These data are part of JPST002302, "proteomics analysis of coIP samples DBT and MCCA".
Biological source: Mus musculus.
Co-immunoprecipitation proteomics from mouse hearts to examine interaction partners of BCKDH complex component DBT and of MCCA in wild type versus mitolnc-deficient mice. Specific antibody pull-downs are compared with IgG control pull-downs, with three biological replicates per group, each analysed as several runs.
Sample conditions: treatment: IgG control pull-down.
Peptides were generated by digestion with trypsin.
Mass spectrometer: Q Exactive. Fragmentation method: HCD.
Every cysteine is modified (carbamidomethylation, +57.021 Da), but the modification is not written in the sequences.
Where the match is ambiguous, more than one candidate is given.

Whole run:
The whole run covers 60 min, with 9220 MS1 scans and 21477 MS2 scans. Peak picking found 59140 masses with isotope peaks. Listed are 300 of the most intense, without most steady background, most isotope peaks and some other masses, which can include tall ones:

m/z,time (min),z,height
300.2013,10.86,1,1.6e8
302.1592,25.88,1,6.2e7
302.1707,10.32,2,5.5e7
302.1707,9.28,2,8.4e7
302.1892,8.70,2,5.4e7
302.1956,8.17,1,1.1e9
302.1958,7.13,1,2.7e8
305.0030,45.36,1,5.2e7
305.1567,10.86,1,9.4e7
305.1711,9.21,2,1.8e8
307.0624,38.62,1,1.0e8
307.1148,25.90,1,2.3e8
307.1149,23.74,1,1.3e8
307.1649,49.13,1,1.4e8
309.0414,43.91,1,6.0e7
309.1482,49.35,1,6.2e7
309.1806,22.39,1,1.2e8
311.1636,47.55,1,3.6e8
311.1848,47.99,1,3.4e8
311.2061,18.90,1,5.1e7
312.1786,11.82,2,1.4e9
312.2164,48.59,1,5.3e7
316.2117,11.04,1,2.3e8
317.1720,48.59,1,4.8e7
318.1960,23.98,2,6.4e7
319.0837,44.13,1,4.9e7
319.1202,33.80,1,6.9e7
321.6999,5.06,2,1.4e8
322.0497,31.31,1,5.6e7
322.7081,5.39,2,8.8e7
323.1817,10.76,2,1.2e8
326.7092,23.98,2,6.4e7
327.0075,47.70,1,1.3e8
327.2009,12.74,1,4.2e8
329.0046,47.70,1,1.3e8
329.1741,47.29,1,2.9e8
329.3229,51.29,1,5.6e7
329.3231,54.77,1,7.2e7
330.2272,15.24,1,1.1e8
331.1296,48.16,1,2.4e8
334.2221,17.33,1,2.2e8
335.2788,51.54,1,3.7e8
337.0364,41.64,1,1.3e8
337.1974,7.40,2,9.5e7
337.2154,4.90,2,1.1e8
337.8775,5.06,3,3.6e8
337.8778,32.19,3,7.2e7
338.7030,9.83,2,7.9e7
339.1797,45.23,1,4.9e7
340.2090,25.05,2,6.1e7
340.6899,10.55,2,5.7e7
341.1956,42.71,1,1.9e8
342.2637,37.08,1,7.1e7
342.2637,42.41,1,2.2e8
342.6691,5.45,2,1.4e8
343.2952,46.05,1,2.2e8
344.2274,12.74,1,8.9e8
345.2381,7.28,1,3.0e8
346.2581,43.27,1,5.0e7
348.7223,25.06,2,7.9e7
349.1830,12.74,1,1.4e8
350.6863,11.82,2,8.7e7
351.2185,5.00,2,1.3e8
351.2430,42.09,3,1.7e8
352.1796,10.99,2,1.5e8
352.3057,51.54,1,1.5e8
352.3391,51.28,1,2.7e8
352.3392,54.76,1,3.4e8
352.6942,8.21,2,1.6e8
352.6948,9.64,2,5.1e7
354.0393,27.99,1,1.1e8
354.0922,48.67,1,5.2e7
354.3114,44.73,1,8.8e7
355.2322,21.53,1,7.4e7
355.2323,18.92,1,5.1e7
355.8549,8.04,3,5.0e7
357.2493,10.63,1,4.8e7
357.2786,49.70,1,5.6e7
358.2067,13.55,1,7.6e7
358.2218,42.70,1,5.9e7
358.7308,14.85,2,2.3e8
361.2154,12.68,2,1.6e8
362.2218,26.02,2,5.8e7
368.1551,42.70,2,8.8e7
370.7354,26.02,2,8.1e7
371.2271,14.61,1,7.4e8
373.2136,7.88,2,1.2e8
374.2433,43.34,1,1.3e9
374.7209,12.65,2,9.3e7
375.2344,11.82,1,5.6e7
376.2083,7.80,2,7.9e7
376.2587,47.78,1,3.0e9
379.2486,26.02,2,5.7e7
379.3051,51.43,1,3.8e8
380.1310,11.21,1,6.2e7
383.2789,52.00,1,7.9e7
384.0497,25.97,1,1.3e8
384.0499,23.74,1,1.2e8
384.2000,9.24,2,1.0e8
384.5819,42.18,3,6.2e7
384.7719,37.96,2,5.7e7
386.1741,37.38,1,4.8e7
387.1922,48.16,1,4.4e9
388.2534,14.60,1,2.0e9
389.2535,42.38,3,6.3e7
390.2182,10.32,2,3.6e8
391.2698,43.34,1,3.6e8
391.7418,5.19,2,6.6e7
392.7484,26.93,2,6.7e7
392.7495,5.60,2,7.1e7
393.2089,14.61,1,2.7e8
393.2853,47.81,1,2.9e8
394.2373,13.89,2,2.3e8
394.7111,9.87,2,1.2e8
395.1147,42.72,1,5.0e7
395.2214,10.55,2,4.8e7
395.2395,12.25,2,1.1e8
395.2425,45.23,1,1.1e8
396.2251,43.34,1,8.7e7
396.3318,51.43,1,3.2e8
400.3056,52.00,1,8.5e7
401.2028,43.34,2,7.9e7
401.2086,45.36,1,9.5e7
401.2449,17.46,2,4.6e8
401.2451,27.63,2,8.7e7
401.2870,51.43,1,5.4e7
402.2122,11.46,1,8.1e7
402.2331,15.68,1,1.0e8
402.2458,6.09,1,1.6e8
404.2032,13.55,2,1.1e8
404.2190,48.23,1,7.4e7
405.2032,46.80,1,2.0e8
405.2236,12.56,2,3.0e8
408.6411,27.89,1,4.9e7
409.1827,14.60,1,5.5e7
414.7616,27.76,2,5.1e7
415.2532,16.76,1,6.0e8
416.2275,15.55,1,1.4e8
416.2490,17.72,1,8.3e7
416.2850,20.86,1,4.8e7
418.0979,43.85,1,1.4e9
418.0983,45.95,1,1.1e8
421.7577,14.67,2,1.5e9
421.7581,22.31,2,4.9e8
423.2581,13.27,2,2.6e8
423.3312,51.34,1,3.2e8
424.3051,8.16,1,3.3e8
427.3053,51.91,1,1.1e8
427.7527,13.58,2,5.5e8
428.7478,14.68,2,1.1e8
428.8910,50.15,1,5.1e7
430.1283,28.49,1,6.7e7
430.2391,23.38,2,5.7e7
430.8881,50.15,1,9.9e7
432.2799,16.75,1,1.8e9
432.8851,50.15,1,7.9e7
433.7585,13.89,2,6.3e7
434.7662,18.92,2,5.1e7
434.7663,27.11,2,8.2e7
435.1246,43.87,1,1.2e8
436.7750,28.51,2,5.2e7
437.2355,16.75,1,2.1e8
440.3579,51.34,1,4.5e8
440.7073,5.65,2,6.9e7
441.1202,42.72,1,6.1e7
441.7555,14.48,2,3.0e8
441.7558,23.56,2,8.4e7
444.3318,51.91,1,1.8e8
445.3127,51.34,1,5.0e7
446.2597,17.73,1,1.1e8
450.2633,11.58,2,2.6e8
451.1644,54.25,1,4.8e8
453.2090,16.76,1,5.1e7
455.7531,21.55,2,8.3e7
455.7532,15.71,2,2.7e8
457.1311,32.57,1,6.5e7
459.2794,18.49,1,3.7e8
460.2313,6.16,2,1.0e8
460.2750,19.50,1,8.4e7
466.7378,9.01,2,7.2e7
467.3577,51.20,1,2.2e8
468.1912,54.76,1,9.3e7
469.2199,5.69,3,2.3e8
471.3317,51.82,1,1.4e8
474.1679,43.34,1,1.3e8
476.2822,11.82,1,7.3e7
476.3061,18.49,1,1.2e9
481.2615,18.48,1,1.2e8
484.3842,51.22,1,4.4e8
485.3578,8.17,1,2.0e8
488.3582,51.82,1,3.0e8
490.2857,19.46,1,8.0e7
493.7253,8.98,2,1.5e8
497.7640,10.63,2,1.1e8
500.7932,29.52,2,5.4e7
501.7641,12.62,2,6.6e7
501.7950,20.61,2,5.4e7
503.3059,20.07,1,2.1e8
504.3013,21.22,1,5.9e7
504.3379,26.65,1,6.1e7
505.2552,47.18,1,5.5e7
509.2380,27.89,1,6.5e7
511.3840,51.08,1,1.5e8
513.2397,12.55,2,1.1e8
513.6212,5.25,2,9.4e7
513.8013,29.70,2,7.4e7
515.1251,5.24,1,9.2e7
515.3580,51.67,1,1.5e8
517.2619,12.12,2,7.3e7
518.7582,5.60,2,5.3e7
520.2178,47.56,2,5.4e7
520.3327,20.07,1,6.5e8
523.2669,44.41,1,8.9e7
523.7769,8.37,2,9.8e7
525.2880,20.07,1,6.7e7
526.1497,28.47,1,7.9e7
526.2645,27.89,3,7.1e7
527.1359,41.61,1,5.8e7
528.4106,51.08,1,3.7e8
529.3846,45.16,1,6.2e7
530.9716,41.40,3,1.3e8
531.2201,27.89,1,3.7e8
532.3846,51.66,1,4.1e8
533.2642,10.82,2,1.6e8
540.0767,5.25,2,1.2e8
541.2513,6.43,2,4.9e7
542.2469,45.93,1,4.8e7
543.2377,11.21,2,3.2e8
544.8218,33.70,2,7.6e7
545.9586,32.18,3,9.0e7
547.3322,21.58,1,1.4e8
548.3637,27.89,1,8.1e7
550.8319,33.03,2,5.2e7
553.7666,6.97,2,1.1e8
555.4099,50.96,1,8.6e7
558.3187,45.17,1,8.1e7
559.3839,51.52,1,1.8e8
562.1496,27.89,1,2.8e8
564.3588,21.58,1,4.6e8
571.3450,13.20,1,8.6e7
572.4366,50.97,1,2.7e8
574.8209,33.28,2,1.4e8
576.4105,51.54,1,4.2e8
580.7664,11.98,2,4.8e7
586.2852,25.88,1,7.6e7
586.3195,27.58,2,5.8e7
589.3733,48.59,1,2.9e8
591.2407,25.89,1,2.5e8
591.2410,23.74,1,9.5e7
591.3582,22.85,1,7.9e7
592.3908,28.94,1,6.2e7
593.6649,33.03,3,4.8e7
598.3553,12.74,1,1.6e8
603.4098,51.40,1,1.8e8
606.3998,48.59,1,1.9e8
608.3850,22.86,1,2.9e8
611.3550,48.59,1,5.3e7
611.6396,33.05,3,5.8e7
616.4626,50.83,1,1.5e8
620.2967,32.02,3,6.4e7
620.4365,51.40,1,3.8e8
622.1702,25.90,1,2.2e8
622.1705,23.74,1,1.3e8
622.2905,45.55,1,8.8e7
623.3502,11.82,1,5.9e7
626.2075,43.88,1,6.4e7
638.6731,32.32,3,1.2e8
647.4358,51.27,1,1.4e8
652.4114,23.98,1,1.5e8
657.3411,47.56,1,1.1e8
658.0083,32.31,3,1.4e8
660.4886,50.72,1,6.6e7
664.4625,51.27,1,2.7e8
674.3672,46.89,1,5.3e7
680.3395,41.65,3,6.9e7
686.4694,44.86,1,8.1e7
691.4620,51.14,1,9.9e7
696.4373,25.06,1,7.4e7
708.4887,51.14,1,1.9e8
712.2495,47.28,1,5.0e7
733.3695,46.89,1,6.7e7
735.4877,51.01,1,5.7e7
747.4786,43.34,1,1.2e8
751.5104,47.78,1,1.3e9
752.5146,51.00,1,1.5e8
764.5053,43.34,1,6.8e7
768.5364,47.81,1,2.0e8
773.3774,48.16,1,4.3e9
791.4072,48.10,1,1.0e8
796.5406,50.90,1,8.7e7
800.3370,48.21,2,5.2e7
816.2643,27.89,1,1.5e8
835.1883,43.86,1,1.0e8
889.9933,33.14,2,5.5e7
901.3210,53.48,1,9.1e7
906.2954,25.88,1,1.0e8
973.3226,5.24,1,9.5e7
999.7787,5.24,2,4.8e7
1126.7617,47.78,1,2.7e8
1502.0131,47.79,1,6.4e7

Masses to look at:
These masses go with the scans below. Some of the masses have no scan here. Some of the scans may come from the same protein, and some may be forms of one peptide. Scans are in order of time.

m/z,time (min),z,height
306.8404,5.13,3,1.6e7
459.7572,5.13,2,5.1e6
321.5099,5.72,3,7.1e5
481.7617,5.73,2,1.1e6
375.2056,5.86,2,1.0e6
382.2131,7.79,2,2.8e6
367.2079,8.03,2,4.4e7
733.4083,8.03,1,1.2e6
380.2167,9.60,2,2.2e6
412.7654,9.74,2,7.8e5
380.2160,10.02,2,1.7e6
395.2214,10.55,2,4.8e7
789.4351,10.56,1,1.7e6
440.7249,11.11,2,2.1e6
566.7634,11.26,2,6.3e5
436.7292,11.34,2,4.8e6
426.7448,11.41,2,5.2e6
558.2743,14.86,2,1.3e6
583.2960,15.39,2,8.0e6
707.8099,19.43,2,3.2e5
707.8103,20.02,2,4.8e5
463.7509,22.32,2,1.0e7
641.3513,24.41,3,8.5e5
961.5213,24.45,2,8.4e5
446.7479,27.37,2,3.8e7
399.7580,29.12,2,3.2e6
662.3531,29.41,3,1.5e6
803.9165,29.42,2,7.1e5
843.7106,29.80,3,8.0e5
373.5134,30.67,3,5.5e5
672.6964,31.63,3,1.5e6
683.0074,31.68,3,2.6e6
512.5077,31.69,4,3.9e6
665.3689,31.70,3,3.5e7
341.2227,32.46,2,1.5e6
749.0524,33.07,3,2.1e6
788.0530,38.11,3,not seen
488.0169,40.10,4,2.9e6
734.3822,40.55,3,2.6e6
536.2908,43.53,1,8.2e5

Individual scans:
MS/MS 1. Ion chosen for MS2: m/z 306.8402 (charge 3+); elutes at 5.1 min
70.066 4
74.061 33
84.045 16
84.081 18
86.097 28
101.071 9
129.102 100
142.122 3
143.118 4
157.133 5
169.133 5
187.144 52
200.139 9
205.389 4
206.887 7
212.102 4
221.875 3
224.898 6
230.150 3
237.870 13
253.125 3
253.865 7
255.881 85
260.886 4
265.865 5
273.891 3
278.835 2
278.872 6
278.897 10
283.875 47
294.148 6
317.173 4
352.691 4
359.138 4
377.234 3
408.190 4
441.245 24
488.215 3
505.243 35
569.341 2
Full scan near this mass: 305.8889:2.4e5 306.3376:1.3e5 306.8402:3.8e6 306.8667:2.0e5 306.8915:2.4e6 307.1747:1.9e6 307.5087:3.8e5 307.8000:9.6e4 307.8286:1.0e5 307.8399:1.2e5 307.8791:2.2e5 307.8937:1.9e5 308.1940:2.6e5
Sequence: TLAKPNM[Oxidation]K [very high]
Assigned peaks: y1(2+) = 74.061, y2 = 294.148, y3 = 408.190, y4 = 505.243, y4(2+) = 253.125, y5(2+) = 317.173, y6(2+) = 352.691, y1-H2O = 129.102, y2-CH4SO = 230.150, y4-CH4SO = 441.245, y4-NH3 = 488.215, y5-CH4SO = 569.341, a2 = 187.144, internal-PNM[Oxidation] = 359.138, imm. P = 70.066, imm. K-NH3 = 84.081, imm. L/I = 86.097

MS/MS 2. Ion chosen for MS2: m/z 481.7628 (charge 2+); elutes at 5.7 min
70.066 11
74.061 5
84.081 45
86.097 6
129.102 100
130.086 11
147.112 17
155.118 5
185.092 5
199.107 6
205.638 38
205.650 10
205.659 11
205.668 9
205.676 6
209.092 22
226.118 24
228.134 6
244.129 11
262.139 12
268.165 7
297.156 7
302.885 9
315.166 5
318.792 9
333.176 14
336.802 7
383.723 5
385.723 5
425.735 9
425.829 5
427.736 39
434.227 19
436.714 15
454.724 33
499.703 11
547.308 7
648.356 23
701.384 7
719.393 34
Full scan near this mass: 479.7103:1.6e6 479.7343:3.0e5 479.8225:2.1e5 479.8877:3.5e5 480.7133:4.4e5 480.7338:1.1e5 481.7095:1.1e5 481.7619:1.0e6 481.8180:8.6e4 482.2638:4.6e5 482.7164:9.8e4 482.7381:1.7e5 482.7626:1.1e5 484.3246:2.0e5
Sequence: DKATLTADK [very high]
Assigned peaks: y1 = 147.112, y2 = 262.139, y3 = 333.176, y4 = 434.227, y5 = 547.308, y6 = 648.356, y7 = 719.393, b2 = 244.129, b3 = 315.166, b7 = 701.384, y1-H2O = 129.102, y1-NH3 = 130.086, b2-H2O = 226.118, b3-H2O = 297.156, imm. T = 74.061, imm. K-NH3 = 84.081, imm. L/I = 86.097

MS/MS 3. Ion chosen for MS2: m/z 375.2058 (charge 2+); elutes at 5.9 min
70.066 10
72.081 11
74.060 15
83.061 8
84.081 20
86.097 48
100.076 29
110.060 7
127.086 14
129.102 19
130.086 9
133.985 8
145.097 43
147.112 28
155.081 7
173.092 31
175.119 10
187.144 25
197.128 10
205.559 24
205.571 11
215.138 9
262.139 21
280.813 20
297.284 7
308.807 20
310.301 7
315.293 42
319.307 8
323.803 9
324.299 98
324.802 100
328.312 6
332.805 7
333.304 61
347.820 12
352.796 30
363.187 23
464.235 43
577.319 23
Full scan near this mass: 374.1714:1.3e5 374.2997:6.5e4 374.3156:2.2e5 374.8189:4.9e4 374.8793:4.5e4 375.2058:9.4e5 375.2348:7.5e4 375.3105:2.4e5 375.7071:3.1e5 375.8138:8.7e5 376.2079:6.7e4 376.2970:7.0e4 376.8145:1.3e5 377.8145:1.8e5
Sequence: ATLTTDK [very high]
Assigned peaks: y1 = 147.112, y2 = 262.139, y3 = 363.187, y4 = 464.235, y5 = 577.319, b2 = 173.092, y1-H2O = 129.102, y1-NH3 = 130.086, b2-H2O = 155.081, a2 = 145.097, imm. T = 74.060, imm. K-NH3 = 84.081, imm. L/I = 86.097

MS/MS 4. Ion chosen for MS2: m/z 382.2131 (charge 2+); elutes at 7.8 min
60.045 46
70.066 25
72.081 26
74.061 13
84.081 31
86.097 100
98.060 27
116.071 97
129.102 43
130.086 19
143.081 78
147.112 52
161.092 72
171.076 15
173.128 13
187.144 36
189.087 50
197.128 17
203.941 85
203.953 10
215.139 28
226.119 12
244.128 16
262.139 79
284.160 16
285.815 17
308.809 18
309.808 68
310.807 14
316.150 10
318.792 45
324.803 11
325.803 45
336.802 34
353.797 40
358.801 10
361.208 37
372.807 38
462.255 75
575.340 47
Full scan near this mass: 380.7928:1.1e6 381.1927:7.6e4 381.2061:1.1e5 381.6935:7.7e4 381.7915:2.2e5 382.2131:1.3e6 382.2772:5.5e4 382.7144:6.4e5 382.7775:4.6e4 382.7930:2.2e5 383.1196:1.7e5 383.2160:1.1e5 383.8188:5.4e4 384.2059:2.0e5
Sequence: STLTVDK [very high]
Assigned peaks: y1 = 147.112, y2 = 262.139, y3 = 361.208, y4 = 462.255, y5 = 575.340, b2 = 189.087, y1-H2O = 129.102, y1-NH3 = 130.086, y2-H2O = 244.128, b2-H2O = 171.076, b3-H2O = 284.160, a1 = 60.045, a2 = 161.092, internal-TL-CO = 187.144, internal-TL-H2O = 197.128, internal-TL = 215.139, internal-TVD = 316.150, imm. V = 72.081, imm. T = 74.061, imm. K-NH3 = 84.081, imm. L/I = 86.097

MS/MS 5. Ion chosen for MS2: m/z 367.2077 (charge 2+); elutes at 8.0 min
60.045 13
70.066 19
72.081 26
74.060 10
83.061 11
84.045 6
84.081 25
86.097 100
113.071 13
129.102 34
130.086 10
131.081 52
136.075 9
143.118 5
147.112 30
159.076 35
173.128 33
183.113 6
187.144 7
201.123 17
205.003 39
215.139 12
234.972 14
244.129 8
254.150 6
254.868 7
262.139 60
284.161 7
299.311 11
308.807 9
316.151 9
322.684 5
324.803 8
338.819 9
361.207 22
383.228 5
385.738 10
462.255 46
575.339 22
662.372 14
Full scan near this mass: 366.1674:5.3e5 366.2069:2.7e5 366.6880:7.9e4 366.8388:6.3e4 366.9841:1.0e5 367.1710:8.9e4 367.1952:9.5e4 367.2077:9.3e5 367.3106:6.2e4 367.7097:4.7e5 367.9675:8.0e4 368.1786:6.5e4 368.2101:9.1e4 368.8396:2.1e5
Sequence: ASLTVDK [very high]
Assigned peaks: y1 = 147.112, y2 = 262.139, y3 = 361.207, y4 = 462.255, y5 = 575.339, y6 = 662.372, b2 = 159.076, y1-H2O = 129.102, y1-NH3 = 130.086, y2-H2O = 244.129, y6-H2O(2+) = 322.684, b3-H2O = 254.150, a2 = 131.081, internal-SL-CO = 173.128, internal-SL-H2O = 183.113, internal-LT-CO = 187.144, internal-SL = 201.123, internal-LT = 215.139, internal-TVD = 316.151, imm. S = 60.045, imm. V = 72.081, imm. T = 74.060, imm. K-NH3 = 84.081, imm. L/I = 86.097

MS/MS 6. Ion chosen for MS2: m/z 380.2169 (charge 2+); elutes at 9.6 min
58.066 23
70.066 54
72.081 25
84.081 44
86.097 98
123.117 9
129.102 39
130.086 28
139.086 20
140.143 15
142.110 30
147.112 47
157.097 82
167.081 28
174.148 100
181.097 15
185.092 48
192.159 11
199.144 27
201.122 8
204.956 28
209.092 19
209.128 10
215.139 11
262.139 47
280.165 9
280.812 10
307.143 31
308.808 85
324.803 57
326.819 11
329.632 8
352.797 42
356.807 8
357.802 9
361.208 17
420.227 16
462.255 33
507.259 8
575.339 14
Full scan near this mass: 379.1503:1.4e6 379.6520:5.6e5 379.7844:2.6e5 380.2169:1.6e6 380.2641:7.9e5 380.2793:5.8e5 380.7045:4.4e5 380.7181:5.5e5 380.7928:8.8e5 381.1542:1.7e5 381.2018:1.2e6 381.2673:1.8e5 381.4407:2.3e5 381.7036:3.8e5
Against scan 5, the neutral mass is about 26.02 Da heavier. Recurring here: scan 5's y1, y2, y3, y4 and y5. Shifted by that mass: that scan's b2 to 185.092.
Sequence: [Delta:H(2)C(2)]-ASLTVDK [high]
Assigned peaks: y1 = 147.112, y2 = 262.139, y3 = 361.208, y4 = 462.255, y5 = 575.339, b2 = 185.092, y1-H2O = 129.102, y1-NH3 = 130.086, b2-H2O = 167.081, b3-H2O = 280.165, a1 = 70.066, a2 = 157.097, internal-SL = 201.122, internal-LT = 215.139, imm. V = 72.081, imm. K-NH3 = 84.081, imm. L/I = 86.097

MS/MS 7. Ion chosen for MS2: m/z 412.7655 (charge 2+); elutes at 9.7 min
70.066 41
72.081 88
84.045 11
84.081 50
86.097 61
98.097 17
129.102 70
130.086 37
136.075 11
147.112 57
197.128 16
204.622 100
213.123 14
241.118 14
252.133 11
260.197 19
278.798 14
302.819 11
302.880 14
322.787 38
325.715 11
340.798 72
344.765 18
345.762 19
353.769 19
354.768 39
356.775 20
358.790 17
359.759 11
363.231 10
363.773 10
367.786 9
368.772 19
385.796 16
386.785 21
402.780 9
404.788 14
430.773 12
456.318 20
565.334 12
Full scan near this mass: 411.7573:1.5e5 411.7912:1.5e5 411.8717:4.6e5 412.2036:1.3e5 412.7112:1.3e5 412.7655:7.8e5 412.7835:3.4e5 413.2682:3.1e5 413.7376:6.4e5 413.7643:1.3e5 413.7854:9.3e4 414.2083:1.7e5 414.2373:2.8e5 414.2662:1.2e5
Sequence: [Delta:H(2)C(2)]-SALAPVIK [very low]
Assigned peaks: y1 = 147.112, y2 = 260.197, y4 = 456.318, b6 = 565.334, y1-H2O = 129.102, y1-NH3 = 130.086, imm. P = 70.066, imm. V = 72.081, imm. K-NH3 = 84.081, imm. L/I = 86.097

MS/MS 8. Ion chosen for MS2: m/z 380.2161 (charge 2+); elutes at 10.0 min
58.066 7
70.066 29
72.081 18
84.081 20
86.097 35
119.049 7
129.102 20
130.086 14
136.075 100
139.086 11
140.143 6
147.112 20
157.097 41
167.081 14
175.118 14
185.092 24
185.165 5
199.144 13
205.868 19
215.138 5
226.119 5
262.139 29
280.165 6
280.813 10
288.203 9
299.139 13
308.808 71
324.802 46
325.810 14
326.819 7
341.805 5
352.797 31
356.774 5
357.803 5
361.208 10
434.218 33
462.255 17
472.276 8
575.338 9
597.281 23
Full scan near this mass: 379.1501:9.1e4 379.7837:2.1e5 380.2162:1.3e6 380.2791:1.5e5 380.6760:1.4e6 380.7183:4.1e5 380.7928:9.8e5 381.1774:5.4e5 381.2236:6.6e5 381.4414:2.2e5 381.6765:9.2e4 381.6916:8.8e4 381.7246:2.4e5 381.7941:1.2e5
The same precursor as scan 6 and at about the same time. Recurring here: scan 6's b2, y1, y2, y3, y4 and y5.
Sequence: [Delta:H(2)C(2)]-ASLTVDK [high]
Assigned peaks: y1 = 147.112, y2 = 262.139, y3 = 361.208, y4 = 462.255, y5 = 575.338, b2 = 185.092, y1-H2O = 129.102, y1-NH3 = 130.086, b2-H2O = 167.081, b3-H2O = 280.165, a1 = 70.066, a2 = 157.097, imm. V = 72.081, imm. K-NH3 = 84.081, imm. L/I = 86.097

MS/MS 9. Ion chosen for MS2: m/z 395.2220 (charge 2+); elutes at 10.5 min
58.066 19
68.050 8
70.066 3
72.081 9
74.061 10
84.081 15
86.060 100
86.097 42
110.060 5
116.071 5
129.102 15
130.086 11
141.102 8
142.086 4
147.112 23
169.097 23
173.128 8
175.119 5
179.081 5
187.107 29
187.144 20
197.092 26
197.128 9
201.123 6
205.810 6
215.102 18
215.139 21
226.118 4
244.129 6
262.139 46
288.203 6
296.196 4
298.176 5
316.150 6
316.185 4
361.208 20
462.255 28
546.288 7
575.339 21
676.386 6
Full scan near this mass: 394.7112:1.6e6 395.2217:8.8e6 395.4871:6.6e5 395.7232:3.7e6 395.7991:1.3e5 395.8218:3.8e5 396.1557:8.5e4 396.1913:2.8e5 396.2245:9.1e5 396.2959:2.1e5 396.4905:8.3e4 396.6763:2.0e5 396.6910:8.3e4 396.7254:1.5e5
Sequence: [Acetyl]-ATLTVDK [high]
Assigned peaks: y1 = 147.112, y2 = 262.139, y3 = 361.208, y4 = 462.255, y5 = 575.339, y6 = 676.386, b2 = 215.102, y1-H2O = 129.102, y1-NH3 = 130.086, y2-H2O = 244.129, b2-H2O = 197.092, a1 = 86.060, a2 = 187.107, internal-TV-CO = 173.128, internal-TL-CO = 187.144, internal-TL-H2O = 197.128, internal-TV = 201.123, internal-TL = 215.139, internal-TLT-H2O = 298.176, internal-TVD = 316.150, internal-TLT = 316.185, imm. V = 72.081, imm. T = 74.061, imm. K-NH3 = 84.081, imm. L/I = 86.097

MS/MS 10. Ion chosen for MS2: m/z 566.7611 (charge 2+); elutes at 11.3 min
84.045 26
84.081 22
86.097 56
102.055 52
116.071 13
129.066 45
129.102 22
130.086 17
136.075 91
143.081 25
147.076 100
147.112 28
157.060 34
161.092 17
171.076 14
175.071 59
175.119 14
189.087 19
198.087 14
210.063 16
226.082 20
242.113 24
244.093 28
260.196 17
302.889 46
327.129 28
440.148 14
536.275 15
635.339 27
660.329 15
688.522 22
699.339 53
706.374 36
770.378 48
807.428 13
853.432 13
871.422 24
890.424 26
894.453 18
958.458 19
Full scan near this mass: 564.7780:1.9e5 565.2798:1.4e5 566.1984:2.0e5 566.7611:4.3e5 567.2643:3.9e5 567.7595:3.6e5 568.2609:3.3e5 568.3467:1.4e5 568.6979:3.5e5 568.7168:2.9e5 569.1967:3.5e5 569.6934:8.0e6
Sequence: SSSTAYM[Oxidation]Q[Deamidated]LK [very high]
Assigned peaks: y1 = 147.112, y2 = 260.196, y4 = 536.275, y5 = 699.339, y6 = 770.378, y7 = 871.422, y8 = 958.458, b2 = 175.071, y1-H2O = 129.102, y1-NH3 = 130.086, y5-CH4SO = 635.339, y6-CH4SO = 706.374, y7-CH4SO = 807.428, y8-CH4SO = 894.453, b2-H2O = 157.060, b3-H2O = 244.093, a2 = 147.076, internal-ST-CO = 161.092, internal-ST-H2O = 171.076, internal-ST = 189.087, internal-YM[Oxidation]Q[Deamidated] = 440.148, imm. K-NH3 = 84.081, imm. L/I = 86.097, imm. Y = 136.075

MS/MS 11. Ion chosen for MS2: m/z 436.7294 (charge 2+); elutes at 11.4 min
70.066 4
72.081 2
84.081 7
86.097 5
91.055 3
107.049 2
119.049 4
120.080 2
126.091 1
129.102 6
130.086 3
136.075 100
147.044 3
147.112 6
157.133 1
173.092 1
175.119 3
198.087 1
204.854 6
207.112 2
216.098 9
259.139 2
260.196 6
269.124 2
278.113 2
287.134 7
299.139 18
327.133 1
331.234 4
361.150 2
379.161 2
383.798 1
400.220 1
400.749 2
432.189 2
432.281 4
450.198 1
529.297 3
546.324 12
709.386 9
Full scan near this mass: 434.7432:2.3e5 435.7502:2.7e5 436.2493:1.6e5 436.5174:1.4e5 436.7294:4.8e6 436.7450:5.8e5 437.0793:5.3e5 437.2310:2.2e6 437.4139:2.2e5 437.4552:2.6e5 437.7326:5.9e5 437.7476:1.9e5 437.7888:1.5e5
Sequence: YYNTALK [very high]
Assigned peaks: y1 = 147.112, y2 = 260.196, y3 = 331.234, y4 = 432.281, y5 = 546.324, y6 = 709.386, b2 = 327.133, y1-H2O = 129.102, y1-NH3 = 130.086, y5-NH3 = 529.297, a2 = 299.139, internal-TA = 173.092, internal-NT-H2O = 198.087, internal-NT = 216.098, internal-NTA-H2O = 269.124, internal-YN = 278.113, internal-NTA = 287.134, internal-YNT-H2O = 361.150, internal-YNT = 379.161, internal-NTAL = 400.220, internal-YNTA = 450.198, imm. K-NH3 = 84.081, imm. L/I = 86.097, imm. Y = 136.075

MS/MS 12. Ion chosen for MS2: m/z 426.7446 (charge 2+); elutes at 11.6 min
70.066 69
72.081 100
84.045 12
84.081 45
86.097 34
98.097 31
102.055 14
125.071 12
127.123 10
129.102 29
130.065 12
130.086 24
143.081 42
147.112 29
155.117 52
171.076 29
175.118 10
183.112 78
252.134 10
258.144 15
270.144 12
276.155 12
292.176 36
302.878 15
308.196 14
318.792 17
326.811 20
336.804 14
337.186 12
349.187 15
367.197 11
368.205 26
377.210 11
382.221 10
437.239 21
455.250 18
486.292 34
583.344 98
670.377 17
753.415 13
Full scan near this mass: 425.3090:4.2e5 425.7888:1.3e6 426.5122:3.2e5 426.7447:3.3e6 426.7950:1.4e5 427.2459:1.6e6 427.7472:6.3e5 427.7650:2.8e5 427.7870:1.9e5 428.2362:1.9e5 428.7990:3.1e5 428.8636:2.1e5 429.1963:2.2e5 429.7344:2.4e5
Sequence: none found

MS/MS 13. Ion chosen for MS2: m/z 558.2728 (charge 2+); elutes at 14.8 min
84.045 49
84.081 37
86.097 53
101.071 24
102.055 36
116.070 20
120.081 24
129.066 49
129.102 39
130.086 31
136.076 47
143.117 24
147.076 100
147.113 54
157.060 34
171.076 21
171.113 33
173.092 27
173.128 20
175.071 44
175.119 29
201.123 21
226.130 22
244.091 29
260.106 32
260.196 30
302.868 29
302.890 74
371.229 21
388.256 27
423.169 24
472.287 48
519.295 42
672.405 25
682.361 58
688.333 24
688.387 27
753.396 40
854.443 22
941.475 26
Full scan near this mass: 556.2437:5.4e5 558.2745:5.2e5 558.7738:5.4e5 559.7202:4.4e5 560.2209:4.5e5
Compared with scan 10, the neutral mass is about 16.98 Da lighter. Shared peaks include that scan's b2, y1 and y2. Moved by the same mass: that scan's y4 to 519.295, y5 to 682.361, y6 to 753.396, y7 to 854.443, y8 to 941.475.
Sequence: SSSTAYMQLK [very high]
Assigned peaks: y1 = 147.113, y2 = 260.196, y3 = 388.256, y4 = 519.295, y5 = 682.361, y6 = 753.396, y7 = 854.443, y8 = 941.475, b2 = 175.071, y1-H2O = 129.102, y1-NH3 = 130.086, y3-NH3 = 371.229, b2-H2O = 157.060, b3-H2O = 244.091, a2 = 147.076, internal-TA = 173.092, internal-MQ = 260.106, internal-YMQ = 423.169, imm. Q-NH3 = 84.045, imm. K-NH3 = 84.081, imm. L/I = 86.097, imm. Q = 101.071, imm. Y = 136.076

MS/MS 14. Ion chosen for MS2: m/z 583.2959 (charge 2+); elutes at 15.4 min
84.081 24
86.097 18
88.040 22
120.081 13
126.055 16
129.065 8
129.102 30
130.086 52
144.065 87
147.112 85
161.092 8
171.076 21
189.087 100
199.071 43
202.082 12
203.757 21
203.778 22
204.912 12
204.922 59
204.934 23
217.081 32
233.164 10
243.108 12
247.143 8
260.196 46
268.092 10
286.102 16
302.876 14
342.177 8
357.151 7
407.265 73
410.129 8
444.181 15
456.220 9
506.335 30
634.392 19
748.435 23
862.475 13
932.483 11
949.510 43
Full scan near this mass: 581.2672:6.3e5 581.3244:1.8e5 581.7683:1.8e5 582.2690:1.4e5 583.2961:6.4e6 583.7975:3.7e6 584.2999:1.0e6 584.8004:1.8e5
Sequence: DTSNNQVFLK [very high]
Assigned peaks: y1 = 147.112, y2 = 260.196, y3 = 407.265, y4 = 506.335, y5 = 634.392, y6 = 748.435, y7 = 862.475, y8 = 949.510, b2 = 217.081, y1-H2O = 129.102, y1-NH3 = 130.086, y8-NH3 = 932.483, b2-H2O = 199.071, b3-H2O = 286.102, a1 = 88.040, a2 = 189.087, internal-SN = 202.082, internal-NQ = 243.108, internal-VF = 247.143, internal-NQV = 342.177, internal-NNQ = 357.151, internal-SNNQ = 444.181, internal-NNQV = 456.220, imm. K-NH3 = 84.081, imm. L/I = 86.097, imm. F = 120.081

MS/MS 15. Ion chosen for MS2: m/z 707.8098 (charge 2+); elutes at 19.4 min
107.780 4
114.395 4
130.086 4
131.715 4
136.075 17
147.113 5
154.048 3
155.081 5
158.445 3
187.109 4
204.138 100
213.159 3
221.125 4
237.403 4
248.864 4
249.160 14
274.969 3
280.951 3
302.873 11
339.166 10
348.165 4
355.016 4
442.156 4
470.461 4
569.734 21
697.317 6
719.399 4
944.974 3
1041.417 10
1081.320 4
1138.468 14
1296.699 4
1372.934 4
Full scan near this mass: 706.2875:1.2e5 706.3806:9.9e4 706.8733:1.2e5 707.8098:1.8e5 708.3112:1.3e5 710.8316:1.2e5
Sequence: IYPGDGDTNYN[Deamidated]GK [moderate]
Assigned peaks: y1 = 147.113, y2 = 204.138, y6 = 697.317, y10 = 1041.417, y11 = 1138.468, y11(2+) = 569.734, y1-NH3 = 130.086, y2-NH3 = 187.109, a2 = 249.160, internal-PG = 155.081, internal-PGDGD = 442.156, imm. Y = 136.075

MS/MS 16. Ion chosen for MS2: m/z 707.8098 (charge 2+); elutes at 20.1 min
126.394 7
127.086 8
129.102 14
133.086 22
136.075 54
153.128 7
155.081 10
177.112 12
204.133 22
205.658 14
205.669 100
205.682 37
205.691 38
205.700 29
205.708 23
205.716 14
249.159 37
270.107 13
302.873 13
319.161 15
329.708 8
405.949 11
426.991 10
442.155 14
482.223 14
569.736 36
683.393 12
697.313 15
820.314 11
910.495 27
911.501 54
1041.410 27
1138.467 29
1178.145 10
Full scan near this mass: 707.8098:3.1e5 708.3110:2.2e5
Sequence: IYPGDGDTNYN[Deamidated]GK [very high]
Assigned peaks: y2 = 204.133, y3 = 319.161, y4 = 482.223, y6 = 697.313, y10 = 1041.410, y11 = 1138.467, y11(2+) = 569.736, y1-H2O = 129.102, a2 = 249.159, internal-PGD = 270.107, internal-PGDGD = 442.155, imm. Y = 136.075

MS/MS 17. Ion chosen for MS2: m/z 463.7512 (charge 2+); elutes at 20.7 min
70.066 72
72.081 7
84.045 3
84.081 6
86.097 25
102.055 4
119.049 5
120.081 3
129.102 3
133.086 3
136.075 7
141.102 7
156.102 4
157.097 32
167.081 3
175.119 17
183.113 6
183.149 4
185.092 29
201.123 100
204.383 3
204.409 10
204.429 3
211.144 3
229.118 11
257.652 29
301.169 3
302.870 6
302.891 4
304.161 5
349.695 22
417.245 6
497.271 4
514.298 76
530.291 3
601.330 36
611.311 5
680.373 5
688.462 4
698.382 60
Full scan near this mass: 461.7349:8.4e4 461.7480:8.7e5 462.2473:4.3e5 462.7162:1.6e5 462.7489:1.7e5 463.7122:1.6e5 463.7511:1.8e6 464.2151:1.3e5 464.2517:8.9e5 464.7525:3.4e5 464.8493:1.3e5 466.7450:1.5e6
Sequence: DLPSPIER [very high]
Assigned peaks: y1 = 175.119, y2 = 304.161, y3 = 417.245, y4 = 514.298, y4(2+) = 257.652, y5 = 601.330, y5(2+) = 301.169, y6 = 698.382, y6(2+) = 349.695, b2 = 229.118, y4-NH3 = 497.271, y6-H2O = 680.373, a2 = 201.123, internal-PS-CO = 157.097, internal-PS-H2O = 167.081, internal-LP-CO = 183.149, internal-PS = 185.092, internal-LP = 211.144, imm. P = 70.066, imm. E-H2O = 84.045, imm. L/I = 86.097, imm. E = 102.055

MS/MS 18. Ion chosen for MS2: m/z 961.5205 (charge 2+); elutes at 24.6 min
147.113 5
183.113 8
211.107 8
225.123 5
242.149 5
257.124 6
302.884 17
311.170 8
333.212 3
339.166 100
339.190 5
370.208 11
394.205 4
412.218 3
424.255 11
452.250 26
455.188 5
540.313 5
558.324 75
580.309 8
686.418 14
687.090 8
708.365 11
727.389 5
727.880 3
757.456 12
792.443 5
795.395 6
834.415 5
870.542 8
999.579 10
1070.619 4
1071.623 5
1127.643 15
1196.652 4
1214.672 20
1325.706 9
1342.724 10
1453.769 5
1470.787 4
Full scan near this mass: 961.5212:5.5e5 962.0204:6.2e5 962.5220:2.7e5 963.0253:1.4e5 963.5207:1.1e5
Sequence: [Gln->pyro-Glu]-QVQLQQSGAELAKPGASVK [very high]
Assigned peaks: y1 = 147.113, y3 = 333.212, y6 = 558.324, y7 = 686.418, y8 = 757.456, y9 = 870.542, y10 = 999.579, y11 = 1070.619, y12 = 1127.643, y13 = 1214.672, y14 = 1342.724, y15 = 1470.787, y16(2+) = 792.443, b2 = 211.107, b3 = 339.166, b4 = 452.250, b5 = 580.309, b6 = 708.365, b7 = 795.395, y6-H2O = 540.313, y13-H2O = 1196.652, y14-NH3 = 1325.706, y15-NH3 = 1453.769, y15-NH3(2+) = 727.389, b8-H2O = 834.415, a2 = 183.113, a3 = 311.170, a4 = 424.255, internal-QL = 242.149, internal-QQ = 257.124, internal-QLQ = 370.208, internal-PGASV = 412.218, y11 13C = 1071.623

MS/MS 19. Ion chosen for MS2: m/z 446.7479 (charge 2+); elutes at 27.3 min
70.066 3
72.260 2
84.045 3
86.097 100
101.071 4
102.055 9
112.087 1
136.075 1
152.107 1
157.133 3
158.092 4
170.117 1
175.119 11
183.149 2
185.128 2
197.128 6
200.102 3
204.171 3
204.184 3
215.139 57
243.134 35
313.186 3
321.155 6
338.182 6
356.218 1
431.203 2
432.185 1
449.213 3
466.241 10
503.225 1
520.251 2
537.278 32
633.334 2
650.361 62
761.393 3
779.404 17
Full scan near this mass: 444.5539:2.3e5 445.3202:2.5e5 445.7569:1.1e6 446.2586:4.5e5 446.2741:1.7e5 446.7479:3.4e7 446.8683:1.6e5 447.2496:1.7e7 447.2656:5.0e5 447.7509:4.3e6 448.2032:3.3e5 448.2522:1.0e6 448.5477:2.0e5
Sequence: LELAQYR [very high]
Assigned peaks: y1 = 175.119, y2 = 338.182, y3 = 466.241, y4 = 537.278, y5 = 650.361, y6 = 779.404, b2 = 243.134, b3 = 356.218, y1-NH3 = 158.092, y2-NH3 = 321.155, y3-NH3 = 449.213, y4-NH3 = 520.251, y5-NH3 = 633.334, y6-H2O = 761.393, a2 = 215.139, internal-LA-CO = 157.133, internal-LA = 185.128, internal-AQ = 200.102, internal-LAQ = 313.186, imm. E-H2O = 84.045, imm. L/I = 86.097, imm. Q = 101.071, imm. E = 102.055, imm. R-NH3 = 112.087, imm. Y = 136.075

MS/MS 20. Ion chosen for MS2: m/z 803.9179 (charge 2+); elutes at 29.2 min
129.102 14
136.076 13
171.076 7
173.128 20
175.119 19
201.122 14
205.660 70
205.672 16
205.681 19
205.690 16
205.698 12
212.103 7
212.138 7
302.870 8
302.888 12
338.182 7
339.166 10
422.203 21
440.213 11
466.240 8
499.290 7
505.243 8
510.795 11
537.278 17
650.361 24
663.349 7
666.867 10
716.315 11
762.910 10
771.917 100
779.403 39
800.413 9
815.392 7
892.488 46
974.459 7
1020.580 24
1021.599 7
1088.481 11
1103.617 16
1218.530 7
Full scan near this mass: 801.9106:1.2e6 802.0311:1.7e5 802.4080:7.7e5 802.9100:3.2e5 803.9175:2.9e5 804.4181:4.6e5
Compared with scan 19, this peptide measures about 714.34 Da heavier. Shared peaks include scan 19's y1, y2, y3, y4, y5 and y6.
Sequence: [Gln->pyro-Glu]-QVAGTM[Oxidation]KLELAQYR [very high]
Assigned peaks: y1 = 175.119, y2 = 338.182, y3 = 466.240, y4 = 537.278, y5 = 650.361, y6 = 779.403, y7 = 892.488, y8 = 1020.580, y8(2+) = 510.795, y11(2+) = 663.349, b4 = 339.166, b5 = 440.213, y9-CH4SO = 1103.617, b5-H2O = 422.203, p-CH4SO(2+) = 771.917, imm. Y = 136.076

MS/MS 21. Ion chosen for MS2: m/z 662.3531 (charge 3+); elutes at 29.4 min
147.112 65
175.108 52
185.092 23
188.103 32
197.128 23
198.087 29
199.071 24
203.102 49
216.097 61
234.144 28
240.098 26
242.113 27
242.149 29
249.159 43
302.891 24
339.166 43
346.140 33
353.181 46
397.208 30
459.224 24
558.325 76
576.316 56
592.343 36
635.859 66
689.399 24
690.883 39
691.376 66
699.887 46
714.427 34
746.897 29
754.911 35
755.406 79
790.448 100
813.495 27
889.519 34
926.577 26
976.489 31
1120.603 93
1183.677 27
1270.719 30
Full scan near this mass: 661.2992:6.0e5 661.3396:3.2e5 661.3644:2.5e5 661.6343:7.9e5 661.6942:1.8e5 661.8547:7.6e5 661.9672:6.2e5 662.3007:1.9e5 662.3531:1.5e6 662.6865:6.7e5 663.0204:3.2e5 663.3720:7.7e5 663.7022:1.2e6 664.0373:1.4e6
Sequence: [Gln->pyro-Glu]-QAYLQQSGAELVRPGASVK [very high]
Assigned peaks: y1 = 147.112, y6 = 558.325, y7 = 714.427, y8 = 813.495, y9 = 926.577, y12 = 1183.677, y12(2+) = 592.343, y13 = 1270.719, y13(2+) = 635.859, y14(2+) = 699.887, b3 = 346.140, b4 = 459.224, y14-H2O(2+) = 690.883, y14-NH3(2+) = 691.376, y15-H2O(2+) = 754.911, y15-NH3(2+) = 755.406, internal-QS-CO = 188.103, internal-QS-H2O = 198.087, internal-QS = 216.097, internal-LQ = 242.149

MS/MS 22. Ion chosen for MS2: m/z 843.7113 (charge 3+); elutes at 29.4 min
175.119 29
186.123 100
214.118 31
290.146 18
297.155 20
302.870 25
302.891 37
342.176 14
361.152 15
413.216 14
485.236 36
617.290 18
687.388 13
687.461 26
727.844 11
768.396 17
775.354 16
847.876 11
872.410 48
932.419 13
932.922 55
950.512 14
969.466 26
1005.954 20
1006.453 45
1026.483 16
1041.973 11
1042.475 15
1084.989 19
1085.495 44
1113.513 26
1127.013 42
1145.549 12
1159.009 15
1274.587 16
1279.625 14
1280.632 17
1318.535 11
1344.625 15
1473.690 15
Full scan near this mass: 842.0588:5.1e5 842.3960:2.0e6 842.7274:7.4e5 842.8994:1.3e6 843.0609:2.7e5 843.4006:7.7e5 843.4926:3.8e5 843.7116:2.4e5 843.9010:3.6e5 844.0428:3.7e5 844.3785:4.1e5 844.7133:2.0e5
Sequence: NVM[Oxidation]SAFGLTDDQVSGPPSAPTEDR with a sodium ion in place of a proton (+21.982 Da); the site is not settled [high]
Assigned peaks: y1 = 175.119, y2 = 290.146, y5 = 617.290, y7 = 775.354, y8 = 872.410, y9 = 969.466, y9(2+) = 485.236, y10 = 1026.483, y11 = 1113.513, y18(2+) = 932.419, y19(2+) = 1005.954, y21(2+) = 1084.989, b2 = 214.118, b3 = 361.152, b3-CH4SO = 297.155, a2 = 186.123, y19(2+) 13C = 1006.453, y21(2+) 13C = 1085.495

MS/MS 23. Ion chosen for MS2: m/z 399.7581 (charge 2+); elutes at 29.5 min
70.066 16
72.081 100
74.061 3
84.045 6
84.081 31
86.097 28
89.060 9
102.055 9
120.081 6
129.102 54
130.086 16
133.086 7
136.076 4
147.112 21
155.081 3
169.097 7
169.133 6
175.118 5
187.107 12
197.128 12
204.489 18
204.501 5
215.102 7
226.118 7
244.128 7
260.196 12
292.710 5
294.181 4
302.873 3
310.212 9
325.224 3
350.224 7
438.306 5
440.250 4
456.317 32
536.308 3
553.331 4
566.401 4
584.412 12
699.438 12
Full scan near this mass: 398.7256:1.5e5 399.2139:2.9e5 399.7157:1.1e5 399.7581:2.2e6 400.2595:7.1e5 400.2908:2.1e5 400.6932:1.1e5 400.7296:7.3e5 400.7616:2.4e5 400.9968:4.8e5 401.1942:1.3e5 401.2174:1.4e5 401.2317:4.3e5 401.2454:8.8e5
Sequence: ITQPVLK [moderate]
Assigned peaks: y1 = 147.112, y2 = 260.196, y4 = 456.317, b4 = 440.250, y1-H2O = 129.102, y1-NH3 = 130.086, y4-H2O = 438.306, b2-H2O = 197.128, internal-QP = 226.118, internal-PVL = 310.212, imm. P = 70.066, imm. V = 72.081, imm. T = 74.061, imm. Q-NH3 = 84.045, imm. K-NH3 = 84.081, imm. L/I = 86.097

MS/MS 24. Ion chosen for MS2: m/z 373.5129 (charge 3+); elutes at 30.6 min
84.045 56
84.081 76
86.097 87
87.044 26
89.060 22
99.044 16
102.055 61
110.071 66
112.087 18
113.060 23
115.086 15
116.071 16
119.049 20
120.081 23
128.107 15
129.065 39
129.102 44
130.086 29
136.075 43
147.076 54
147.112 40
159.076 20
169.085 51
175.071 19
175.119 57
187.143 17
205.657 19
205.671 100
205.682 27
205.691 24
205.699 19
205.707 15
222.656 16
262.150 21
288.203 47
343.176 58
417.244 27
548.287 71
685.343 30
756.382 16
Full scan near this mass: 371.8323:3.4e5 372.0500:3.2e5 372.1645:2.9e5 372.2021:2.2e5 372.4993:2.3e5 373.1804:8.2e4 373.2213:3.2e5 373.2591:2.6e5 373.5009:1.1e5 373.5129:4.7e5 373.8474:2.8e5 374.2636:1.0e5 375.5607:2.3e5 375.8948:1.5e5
Sequence: SSSTAHMELR [very high]
Assigned peaks: y1 = 175.119, y2 = 288.203, y3 = 417.244, y4 = 548.287, y5 = 685.343, y5(2+) = 343.176, y6 = 756.382, b2 = 175.071, a2 = 147.076, imm. E-H2O = 84.045, imm. L/I = 86.097, imm. E = 102.055, imm. H = 110.071, imm. R-NH3 = 112.087

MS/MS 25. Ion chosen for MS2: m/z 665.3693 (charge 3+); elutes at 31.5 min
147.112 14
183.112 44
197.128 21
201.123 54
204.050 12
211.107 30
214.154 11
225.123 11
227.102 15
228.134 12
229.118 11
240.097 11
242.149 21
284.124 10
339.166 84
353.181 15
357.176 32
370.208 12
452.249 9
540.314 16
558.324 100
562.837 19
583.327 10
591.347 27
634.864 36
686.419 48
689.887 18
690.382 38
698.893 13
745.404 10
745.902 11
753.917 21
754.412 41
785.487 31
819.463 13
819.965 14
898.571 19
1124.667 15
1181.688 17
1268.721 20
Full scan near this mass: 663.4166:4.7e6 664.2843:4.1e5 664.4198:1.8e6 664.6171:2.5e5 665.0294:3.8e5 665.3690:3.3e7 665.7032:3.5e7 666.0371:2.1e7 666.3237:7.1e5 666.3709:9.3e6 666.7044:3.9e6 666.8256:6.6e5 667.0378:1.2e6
Sequence: EVQLQQSGPELVKPGASVK [very high]
Assigned peaks: y1 = 147.112, y6 = 558.324, y7 = 686.419, y8 = 785.487, y9 = 898.571, y11 = 1124.667, y11(2+) = 562.837, y12 = 1181.688, y12(2+) = 591.347, y13 = 1268.721, y13(2+) = 634.864, y14(2+) = 698.893, y16(2+) = 819.463, b2 = 229.118, b3 = 357.176, y6-H2O = 540.314, y14-H2O(2+) = 689.887, y14-NH3(2+) = 690.382, y15-H2O(2+) = 753.917, y15-NH3(2+) = 754.412, b2-H2O = 211.107, b3-H2O = 339.166, b4-H2O = 452.249, a2 = 201.123, internal-QL-CO = 214.154, internal-PE = 227.102, internal-VQ = 228.134, internal-QL = 242.149, internal-GPE = 284.124, internal-QLQ = 370.208, y16(2+) 13C = 819.965

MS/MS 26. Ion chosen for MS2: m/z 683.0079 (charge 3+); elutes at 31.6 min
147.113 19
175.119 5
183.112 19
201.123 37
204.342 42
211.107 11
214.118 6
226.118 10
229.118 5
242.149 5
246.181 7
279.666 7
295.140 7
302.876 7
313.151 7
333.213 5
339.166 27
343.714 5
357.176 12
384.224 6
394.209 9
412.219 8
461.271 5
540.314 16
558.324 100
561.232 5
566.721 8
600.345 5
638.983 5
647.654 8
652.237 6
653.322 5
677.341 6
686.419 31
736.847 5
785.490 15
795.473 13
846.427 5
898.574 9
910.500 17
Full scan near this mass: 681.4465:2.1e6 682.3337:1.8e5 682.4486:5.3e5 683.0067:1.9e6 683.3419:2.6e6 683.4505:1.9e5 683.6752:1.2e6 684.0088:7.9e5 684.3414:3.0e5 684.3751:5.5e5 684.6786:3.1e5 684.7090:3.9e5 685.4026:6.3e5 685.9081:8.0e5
Compared with scan 25, this peptide measures about 52.92 Da heavier. Recurring here: that scan's b2, b3, y1, y6, y7, y8 and y9.
Sequence: EVQLQQSGPELVKPGASVK with an iron(III) ion in place of three protons (+52.911 Da); the site is not settled [high]
Assigned peaks: y1 = 147.113, y2 = 246.181, y3 = 333.213, y5 = 461.271, y6 = 558.324, y6(2+) = 279.666, y7 = 686.419, y7(2+) = 343.714, y8 = 785.490, y9 = 898.574, b2 = 229.118, b3 = 357.176, y6-H2O = 540.314, b2-H2O = 211.107, b3-H2O = 339.166, a2 = 201.123, internal-PGA = 226.118, internal-QL = 242.149, internal-PGAS = 313.151, internal-PGASV = 412.219

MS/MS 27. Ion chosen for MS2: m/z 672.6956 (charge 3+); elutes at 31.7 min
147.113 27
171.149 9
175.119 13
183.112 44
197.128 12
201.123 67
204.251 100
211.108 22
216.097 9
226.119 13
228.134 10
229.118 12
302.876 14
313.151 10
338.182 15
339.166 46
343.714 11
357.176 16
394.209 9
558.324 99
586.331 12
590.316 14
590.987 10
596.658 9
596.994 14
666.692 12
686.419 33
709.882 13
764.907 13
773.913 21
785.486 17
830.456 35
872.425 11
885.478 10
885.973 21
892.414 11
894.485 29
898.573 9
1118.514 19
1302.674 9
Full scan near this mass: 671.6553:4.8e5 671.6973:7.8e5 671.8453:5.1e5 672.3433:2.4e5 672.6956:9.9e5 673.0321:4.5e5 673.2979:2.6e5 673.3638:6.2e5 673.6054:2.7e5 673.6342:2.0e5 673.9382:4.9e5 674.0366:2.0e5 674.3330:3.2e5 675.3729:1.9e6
Against scan 25, the neutral mass is about 21.98 Da heavier. Recurring here: that scan's b2, b3, y1, y6, y7, y8 and y9. Shifted by that mass, divided by the ion's charge: that scan's y14(2+) to 709.882, y16(2+) to 830.456.
Sequence: EVQLQQSGPELVKPGASVK and a sodium ion in place of a proton (+21.982 Da), position not fixed by the fragments [high]
Assigned peaks: y1 = 147.113, y6 = 558.324, y7 = 686.419, y7(2+) = 343.714, y8 = 785.486, y9 = 898.573, y14(2+) = 709.882, y15(2+) = 773.913, y16(2+) = 830.456, y17(2+) = 894.485, y17(3+) = 596.658, b2 = 229.118, b3 = 357.176, b10 = 1118.514, y15-H2O(2+) = 764.907, y17-H2O(2+) = 885.478, y17-NH3(2+) = 885.973, b2-H2O = 211.108, b3-H2O = 339.166, a2 = 201.123, p-H2O(3+) = 666.692, internal-QS = 216.097, internal-PGA = 226.119, internal-VQ = 228.134, internal-PGAS = 313.151, y17(3+) 13C = 596.994

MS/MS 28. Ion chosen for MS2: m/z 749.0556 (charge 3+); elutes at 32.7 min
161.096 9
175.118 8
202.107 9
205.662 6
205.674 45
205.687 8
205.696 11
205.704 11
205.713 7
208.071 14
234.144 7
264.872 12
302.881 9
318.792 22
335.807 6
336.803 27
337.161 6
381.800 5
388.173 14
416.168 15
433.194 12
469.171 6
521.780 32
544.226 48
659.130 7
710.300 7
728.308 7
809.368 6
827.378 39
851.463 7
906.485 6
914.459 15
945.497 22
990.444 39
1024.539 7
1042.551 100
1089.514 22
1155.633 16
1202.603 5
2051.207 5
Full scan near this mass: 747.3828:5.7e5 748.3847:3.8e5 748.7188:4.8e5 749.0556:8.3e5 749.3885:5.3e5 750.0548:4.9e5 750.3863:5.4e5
Sequence: DEVEAKEKLITDLQDQNQK as its M+1 isotope [low]
Assigned peaks: y9 = 1089.514, y10 = 1202.603, b5 = 544.226, b9 = 1042.551, b9(2+) = 521.780, b10 = 1155.633, b9-H2O = 1024.539

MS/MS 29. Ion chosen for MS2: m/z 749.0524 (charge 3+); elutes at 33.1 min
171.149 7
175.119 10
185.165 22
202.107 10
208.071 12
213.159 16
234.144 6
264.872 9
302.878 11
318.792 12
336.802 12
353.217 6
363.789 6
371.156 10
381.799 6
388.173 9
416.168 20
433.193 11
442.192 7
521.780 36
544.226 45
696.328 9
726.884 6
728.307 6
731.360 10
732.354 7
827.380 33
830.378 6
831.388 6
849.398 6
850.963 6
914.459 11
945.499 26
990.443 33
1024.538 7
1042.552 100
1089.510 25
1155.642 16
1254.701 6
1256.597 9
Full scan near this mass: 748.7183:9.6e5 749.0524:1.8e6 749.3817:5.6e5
Sequence: unknown

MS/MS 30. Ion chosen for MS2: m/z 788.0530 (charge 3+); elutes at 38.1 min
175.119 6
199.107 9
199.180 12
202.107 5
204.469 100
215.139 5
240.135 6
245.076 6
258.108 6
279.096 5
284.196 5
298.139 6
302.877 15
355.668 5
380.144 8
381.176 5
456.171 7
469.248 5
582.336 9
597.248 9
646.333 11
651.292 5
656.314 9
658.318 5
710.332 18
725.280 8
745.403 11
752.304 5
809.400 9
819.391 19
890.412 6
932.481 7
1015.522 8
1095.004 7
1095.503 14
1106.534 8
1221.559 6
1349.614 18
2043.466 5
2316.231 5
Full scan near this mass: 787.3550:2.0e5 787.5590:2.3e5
Sequence: IPIHNEDITYDELVLM[Dioxidation]MQR [very low]; IPIHNEDITYDELVLMM[Dioxidation]QR [very low]
Assigned peaks under the best match: y1 = 175.119, y4 = 597.248, y5 = 710.332, y5(2+) = 355.668, y6 = 809.400, b7 = 819.391, b8 = 932.481, b11(2+) = 656.314, b9-H2O = 1015.522, internal-TYD = 380.144

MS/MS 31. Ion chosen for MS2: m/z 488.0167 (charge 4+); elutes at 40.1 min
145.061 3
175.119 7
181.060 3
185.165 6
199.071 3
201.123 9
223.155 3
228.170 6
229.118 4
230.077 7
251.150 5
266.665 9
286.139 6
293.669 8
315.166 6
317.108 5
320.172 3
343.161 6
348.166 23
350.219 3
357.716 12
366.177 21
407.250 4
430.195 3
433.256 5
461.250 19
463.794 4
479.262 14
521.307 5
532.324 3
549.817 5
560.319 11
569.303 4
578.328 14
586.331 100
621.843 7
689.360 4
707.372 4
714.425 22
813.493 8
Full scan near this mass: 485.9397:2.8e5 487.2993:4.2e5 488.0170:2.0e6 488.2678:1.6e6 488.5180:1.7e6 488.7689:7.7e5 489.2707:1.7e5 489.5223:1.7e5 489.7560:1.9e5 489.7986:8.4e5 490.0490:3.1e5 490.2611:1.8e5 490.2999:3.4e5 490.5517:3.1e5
Sequence: M[Dioxidation]IILGFSNPINWVRTR [very low]
Assigned peaks: y1 = 175.119, y8(2+) = 521.307, y9(2+) = 578.328, y10(2+) = 621.843, b5 = 560.319, b6 = 707.372, b6-H2O = 689.360, a5 = 532.324

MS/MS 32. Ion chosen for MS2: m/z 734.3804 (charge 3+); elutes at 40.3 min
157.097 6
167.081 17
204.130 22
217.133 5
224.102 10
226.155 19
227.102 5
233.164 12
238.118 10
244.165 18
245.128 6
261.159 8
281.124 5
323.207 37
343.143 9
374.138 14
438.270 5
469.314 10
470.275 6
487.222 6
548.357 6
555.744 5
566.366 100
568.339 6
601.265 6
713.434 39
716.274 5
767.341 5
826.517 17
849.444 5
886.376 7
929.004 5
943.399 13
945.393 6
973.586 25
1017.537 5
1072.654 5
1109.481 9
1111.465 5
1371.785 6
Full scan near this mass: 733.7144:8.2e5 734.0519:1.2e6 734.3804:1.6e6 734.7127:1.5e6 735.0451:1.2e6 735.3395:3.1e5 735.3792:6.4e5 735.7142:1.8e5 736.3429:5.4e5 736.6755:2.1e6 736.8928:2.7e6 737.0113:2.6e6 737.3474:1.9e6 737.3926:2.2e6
Sequence: CPAPEFEGGPSVFLFPPKPK [high]
Assigned peaks: y2 = 244.165, y4 = 469.314, y5 = 566.366, y6 = 713.434, y7 = 826.517, y8 = 973.586, y9 = 1072.654, y2-H2O = 226.155, internal-FP-CO = 217.133, internal-PE = 227.102, internal-FL-CO = 233.164, internal-FP = 245.128, internal-FL = 261.159, internal-PPK = 323.207, internal-FPPK = 470.275

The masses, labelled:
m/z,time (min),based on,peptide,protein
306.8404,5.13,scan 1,TLAKPNM[Oxidation]K,Hadhb
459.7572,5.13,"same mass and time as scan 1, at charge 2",TLAKPNM[Oxidation]K,Hadhb
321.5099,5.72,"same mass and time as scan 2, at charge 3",DKATLTADK,Anti-dectin-1 15E2 heavy chain (A0A097PUH2)
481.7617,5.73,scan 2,DKATLTADK,Anti-dectin-1 15E2 heavy chain (A0A097PUH2)
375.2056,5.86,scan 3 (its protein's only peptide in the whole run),ATLTTDK,Igh (rests on one peptide)
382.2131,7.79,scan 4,STLTVDK,a variant or close relative of Igh
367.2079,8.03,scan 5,ASLTVDK,a variant or close relative of Igh
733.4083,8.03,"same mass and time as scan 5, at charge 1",ASLTVDK,a variant or close relative of Igh
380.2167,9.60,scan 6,[Delta:H(2)C(2)]-ASLTVDK,a variant or close relative of Igh
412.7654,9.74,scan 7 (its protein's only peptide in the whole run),[Delta:H(2)C(2)]-SALAPVIK (only a guess),"Ift81, if the peptide is right (rests on one peptide)"
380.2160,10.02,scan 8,[Delta:H(2)C(2)]-ASLTVDK,a variant or close relative of Igh
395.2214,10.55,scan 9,[Acetyl]-ATLTVDK,Igh (or a close relative)
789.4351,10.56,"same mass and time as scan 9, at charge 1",[Acetyl]-ATLTVDK,Igh (or a close relative)
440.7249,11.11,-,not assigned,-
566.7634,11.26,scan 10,SSSTAYM[Oxidation]Q[Deamidated]LK,a variant or close relative of Igh
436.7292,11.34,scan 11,YYNTALK,Fab4201 heavy chain (A0A0M3KL48)
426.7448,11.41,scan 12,not assigned,-
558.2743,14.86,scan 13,SSSTAYMQLK,a variant or close relative of Igh
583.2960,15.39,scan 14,DTSNNQVFLK,Fab4201 heavy chain (A0A0M3KL48)
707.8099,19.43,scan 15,IYPGDGDTNYN[Deamidated]GK (uncertain),"Ighv1-82, if the peptide is right"
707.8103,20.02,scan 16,IYPGDGDTNYN[Deamidated]GK,Ighv1-82
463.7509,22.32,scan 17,DLPSPIER,Ighg
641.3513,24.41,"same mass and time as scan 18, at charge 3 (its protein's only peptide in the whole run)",[Gln->pyro-Glu]-QVQLQQSGAELAKPGASVK,Ighv1-7 (rests on one peptide)
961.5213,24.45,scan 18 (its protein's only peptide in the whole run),[Gln->pyro-Glu]-QVQLQQSGAELAKPGASVK,Ighv1-7 (rests on one peptide)
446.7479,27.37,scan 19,LELAQYR,Atp5f1a
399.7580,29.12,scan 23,ITQPVLK (uncertain),-
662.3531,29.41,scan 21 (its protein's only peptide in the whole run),[Gln->pyro-Glu]-QAYLQQSGAELVRPGASVK,Ighv1-12 (rests on one peptide)
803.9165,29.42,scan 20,[Gln->pyro-Glu]-QVAGTM[Oxidation]KLELAQYR,Atp5f1a
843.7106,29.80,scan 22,"NVM[Oxidation]SAFGLTDDQVSGPPSAPTEDR plus a sodium ion in place of a proton (+21.982 Da), site not determined",Tfg
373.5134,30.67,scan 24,SSSTAHMELR,a variant or close relative of Igh
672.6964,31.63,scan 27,EVQLQQSGPELVKPGASVK with a sodium ion in place of a proton (+21.982 Da); the site is not settled,Igh (or a close relative)
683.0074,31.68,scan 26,EVQLQQSGPELVKPGASVK + an iron(III) ion in place of three protons (+52.911 Da) (site open),Igh (or a close relative)
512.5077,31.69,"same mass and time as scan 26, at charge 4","EVQLQQSGPELVKPGASVK, carrying an iron(III) ion in place of three protons (+52.911 Da) at an undetermined site",Igh (or a close relative)
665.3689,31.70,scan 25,EVQLQQSGPELVKPGASVK,Igh (or a close relative)
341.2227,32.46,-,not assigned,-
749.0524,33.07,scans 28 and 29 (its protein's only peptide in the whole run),DEVEAKEKLITDLQDQNQK as its M+1 isotope (only a guess),"Kif5b, if the peptide is right (rests on one peptide)"
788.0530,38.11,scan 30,IPIHNEDITYDELVLM[Dioxidation]MQR (only a guess),"Tfg, if the peptide is right"
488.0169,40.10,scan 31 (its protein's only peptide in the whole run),M[Dioxidation]IILGFSNPINWVRTR (only a guess),"Maip1, if the peptide is right (rests on one peptide)"
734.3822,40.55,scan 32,CPAPEFEGGPSVFLFPPKPK,Anti-dectin-1 15E2 heavy chain (A0A097PUH2)
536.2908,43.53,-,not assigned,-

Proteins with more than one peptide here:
- Scans 2 and 32: 2 peptides of Anti-dectin-1 15E2 heavy chain (A0A097PUH2). These scans cover residues 85-93 and 249-268 of its 469 residues.
- Scans 4, 5, 6, 8, 9, 10, 13 and 24: 5 peptides of Igh protein (Igh, Q6PJA7) or of its close relatives.
- Scans 11 and 14: 2 peptides of Fab4201 heavy chain (A0A0M3KL48). These scans cover residues 60-66 and 74-83 of its 236 residues.
- Scans 19 and 20: 2 peptides of ATP synthase F(1) complex subunit alpha, mitochondrial (Atp5f1a, Q03265). These scans cover residues 428-441 of its 553 residues.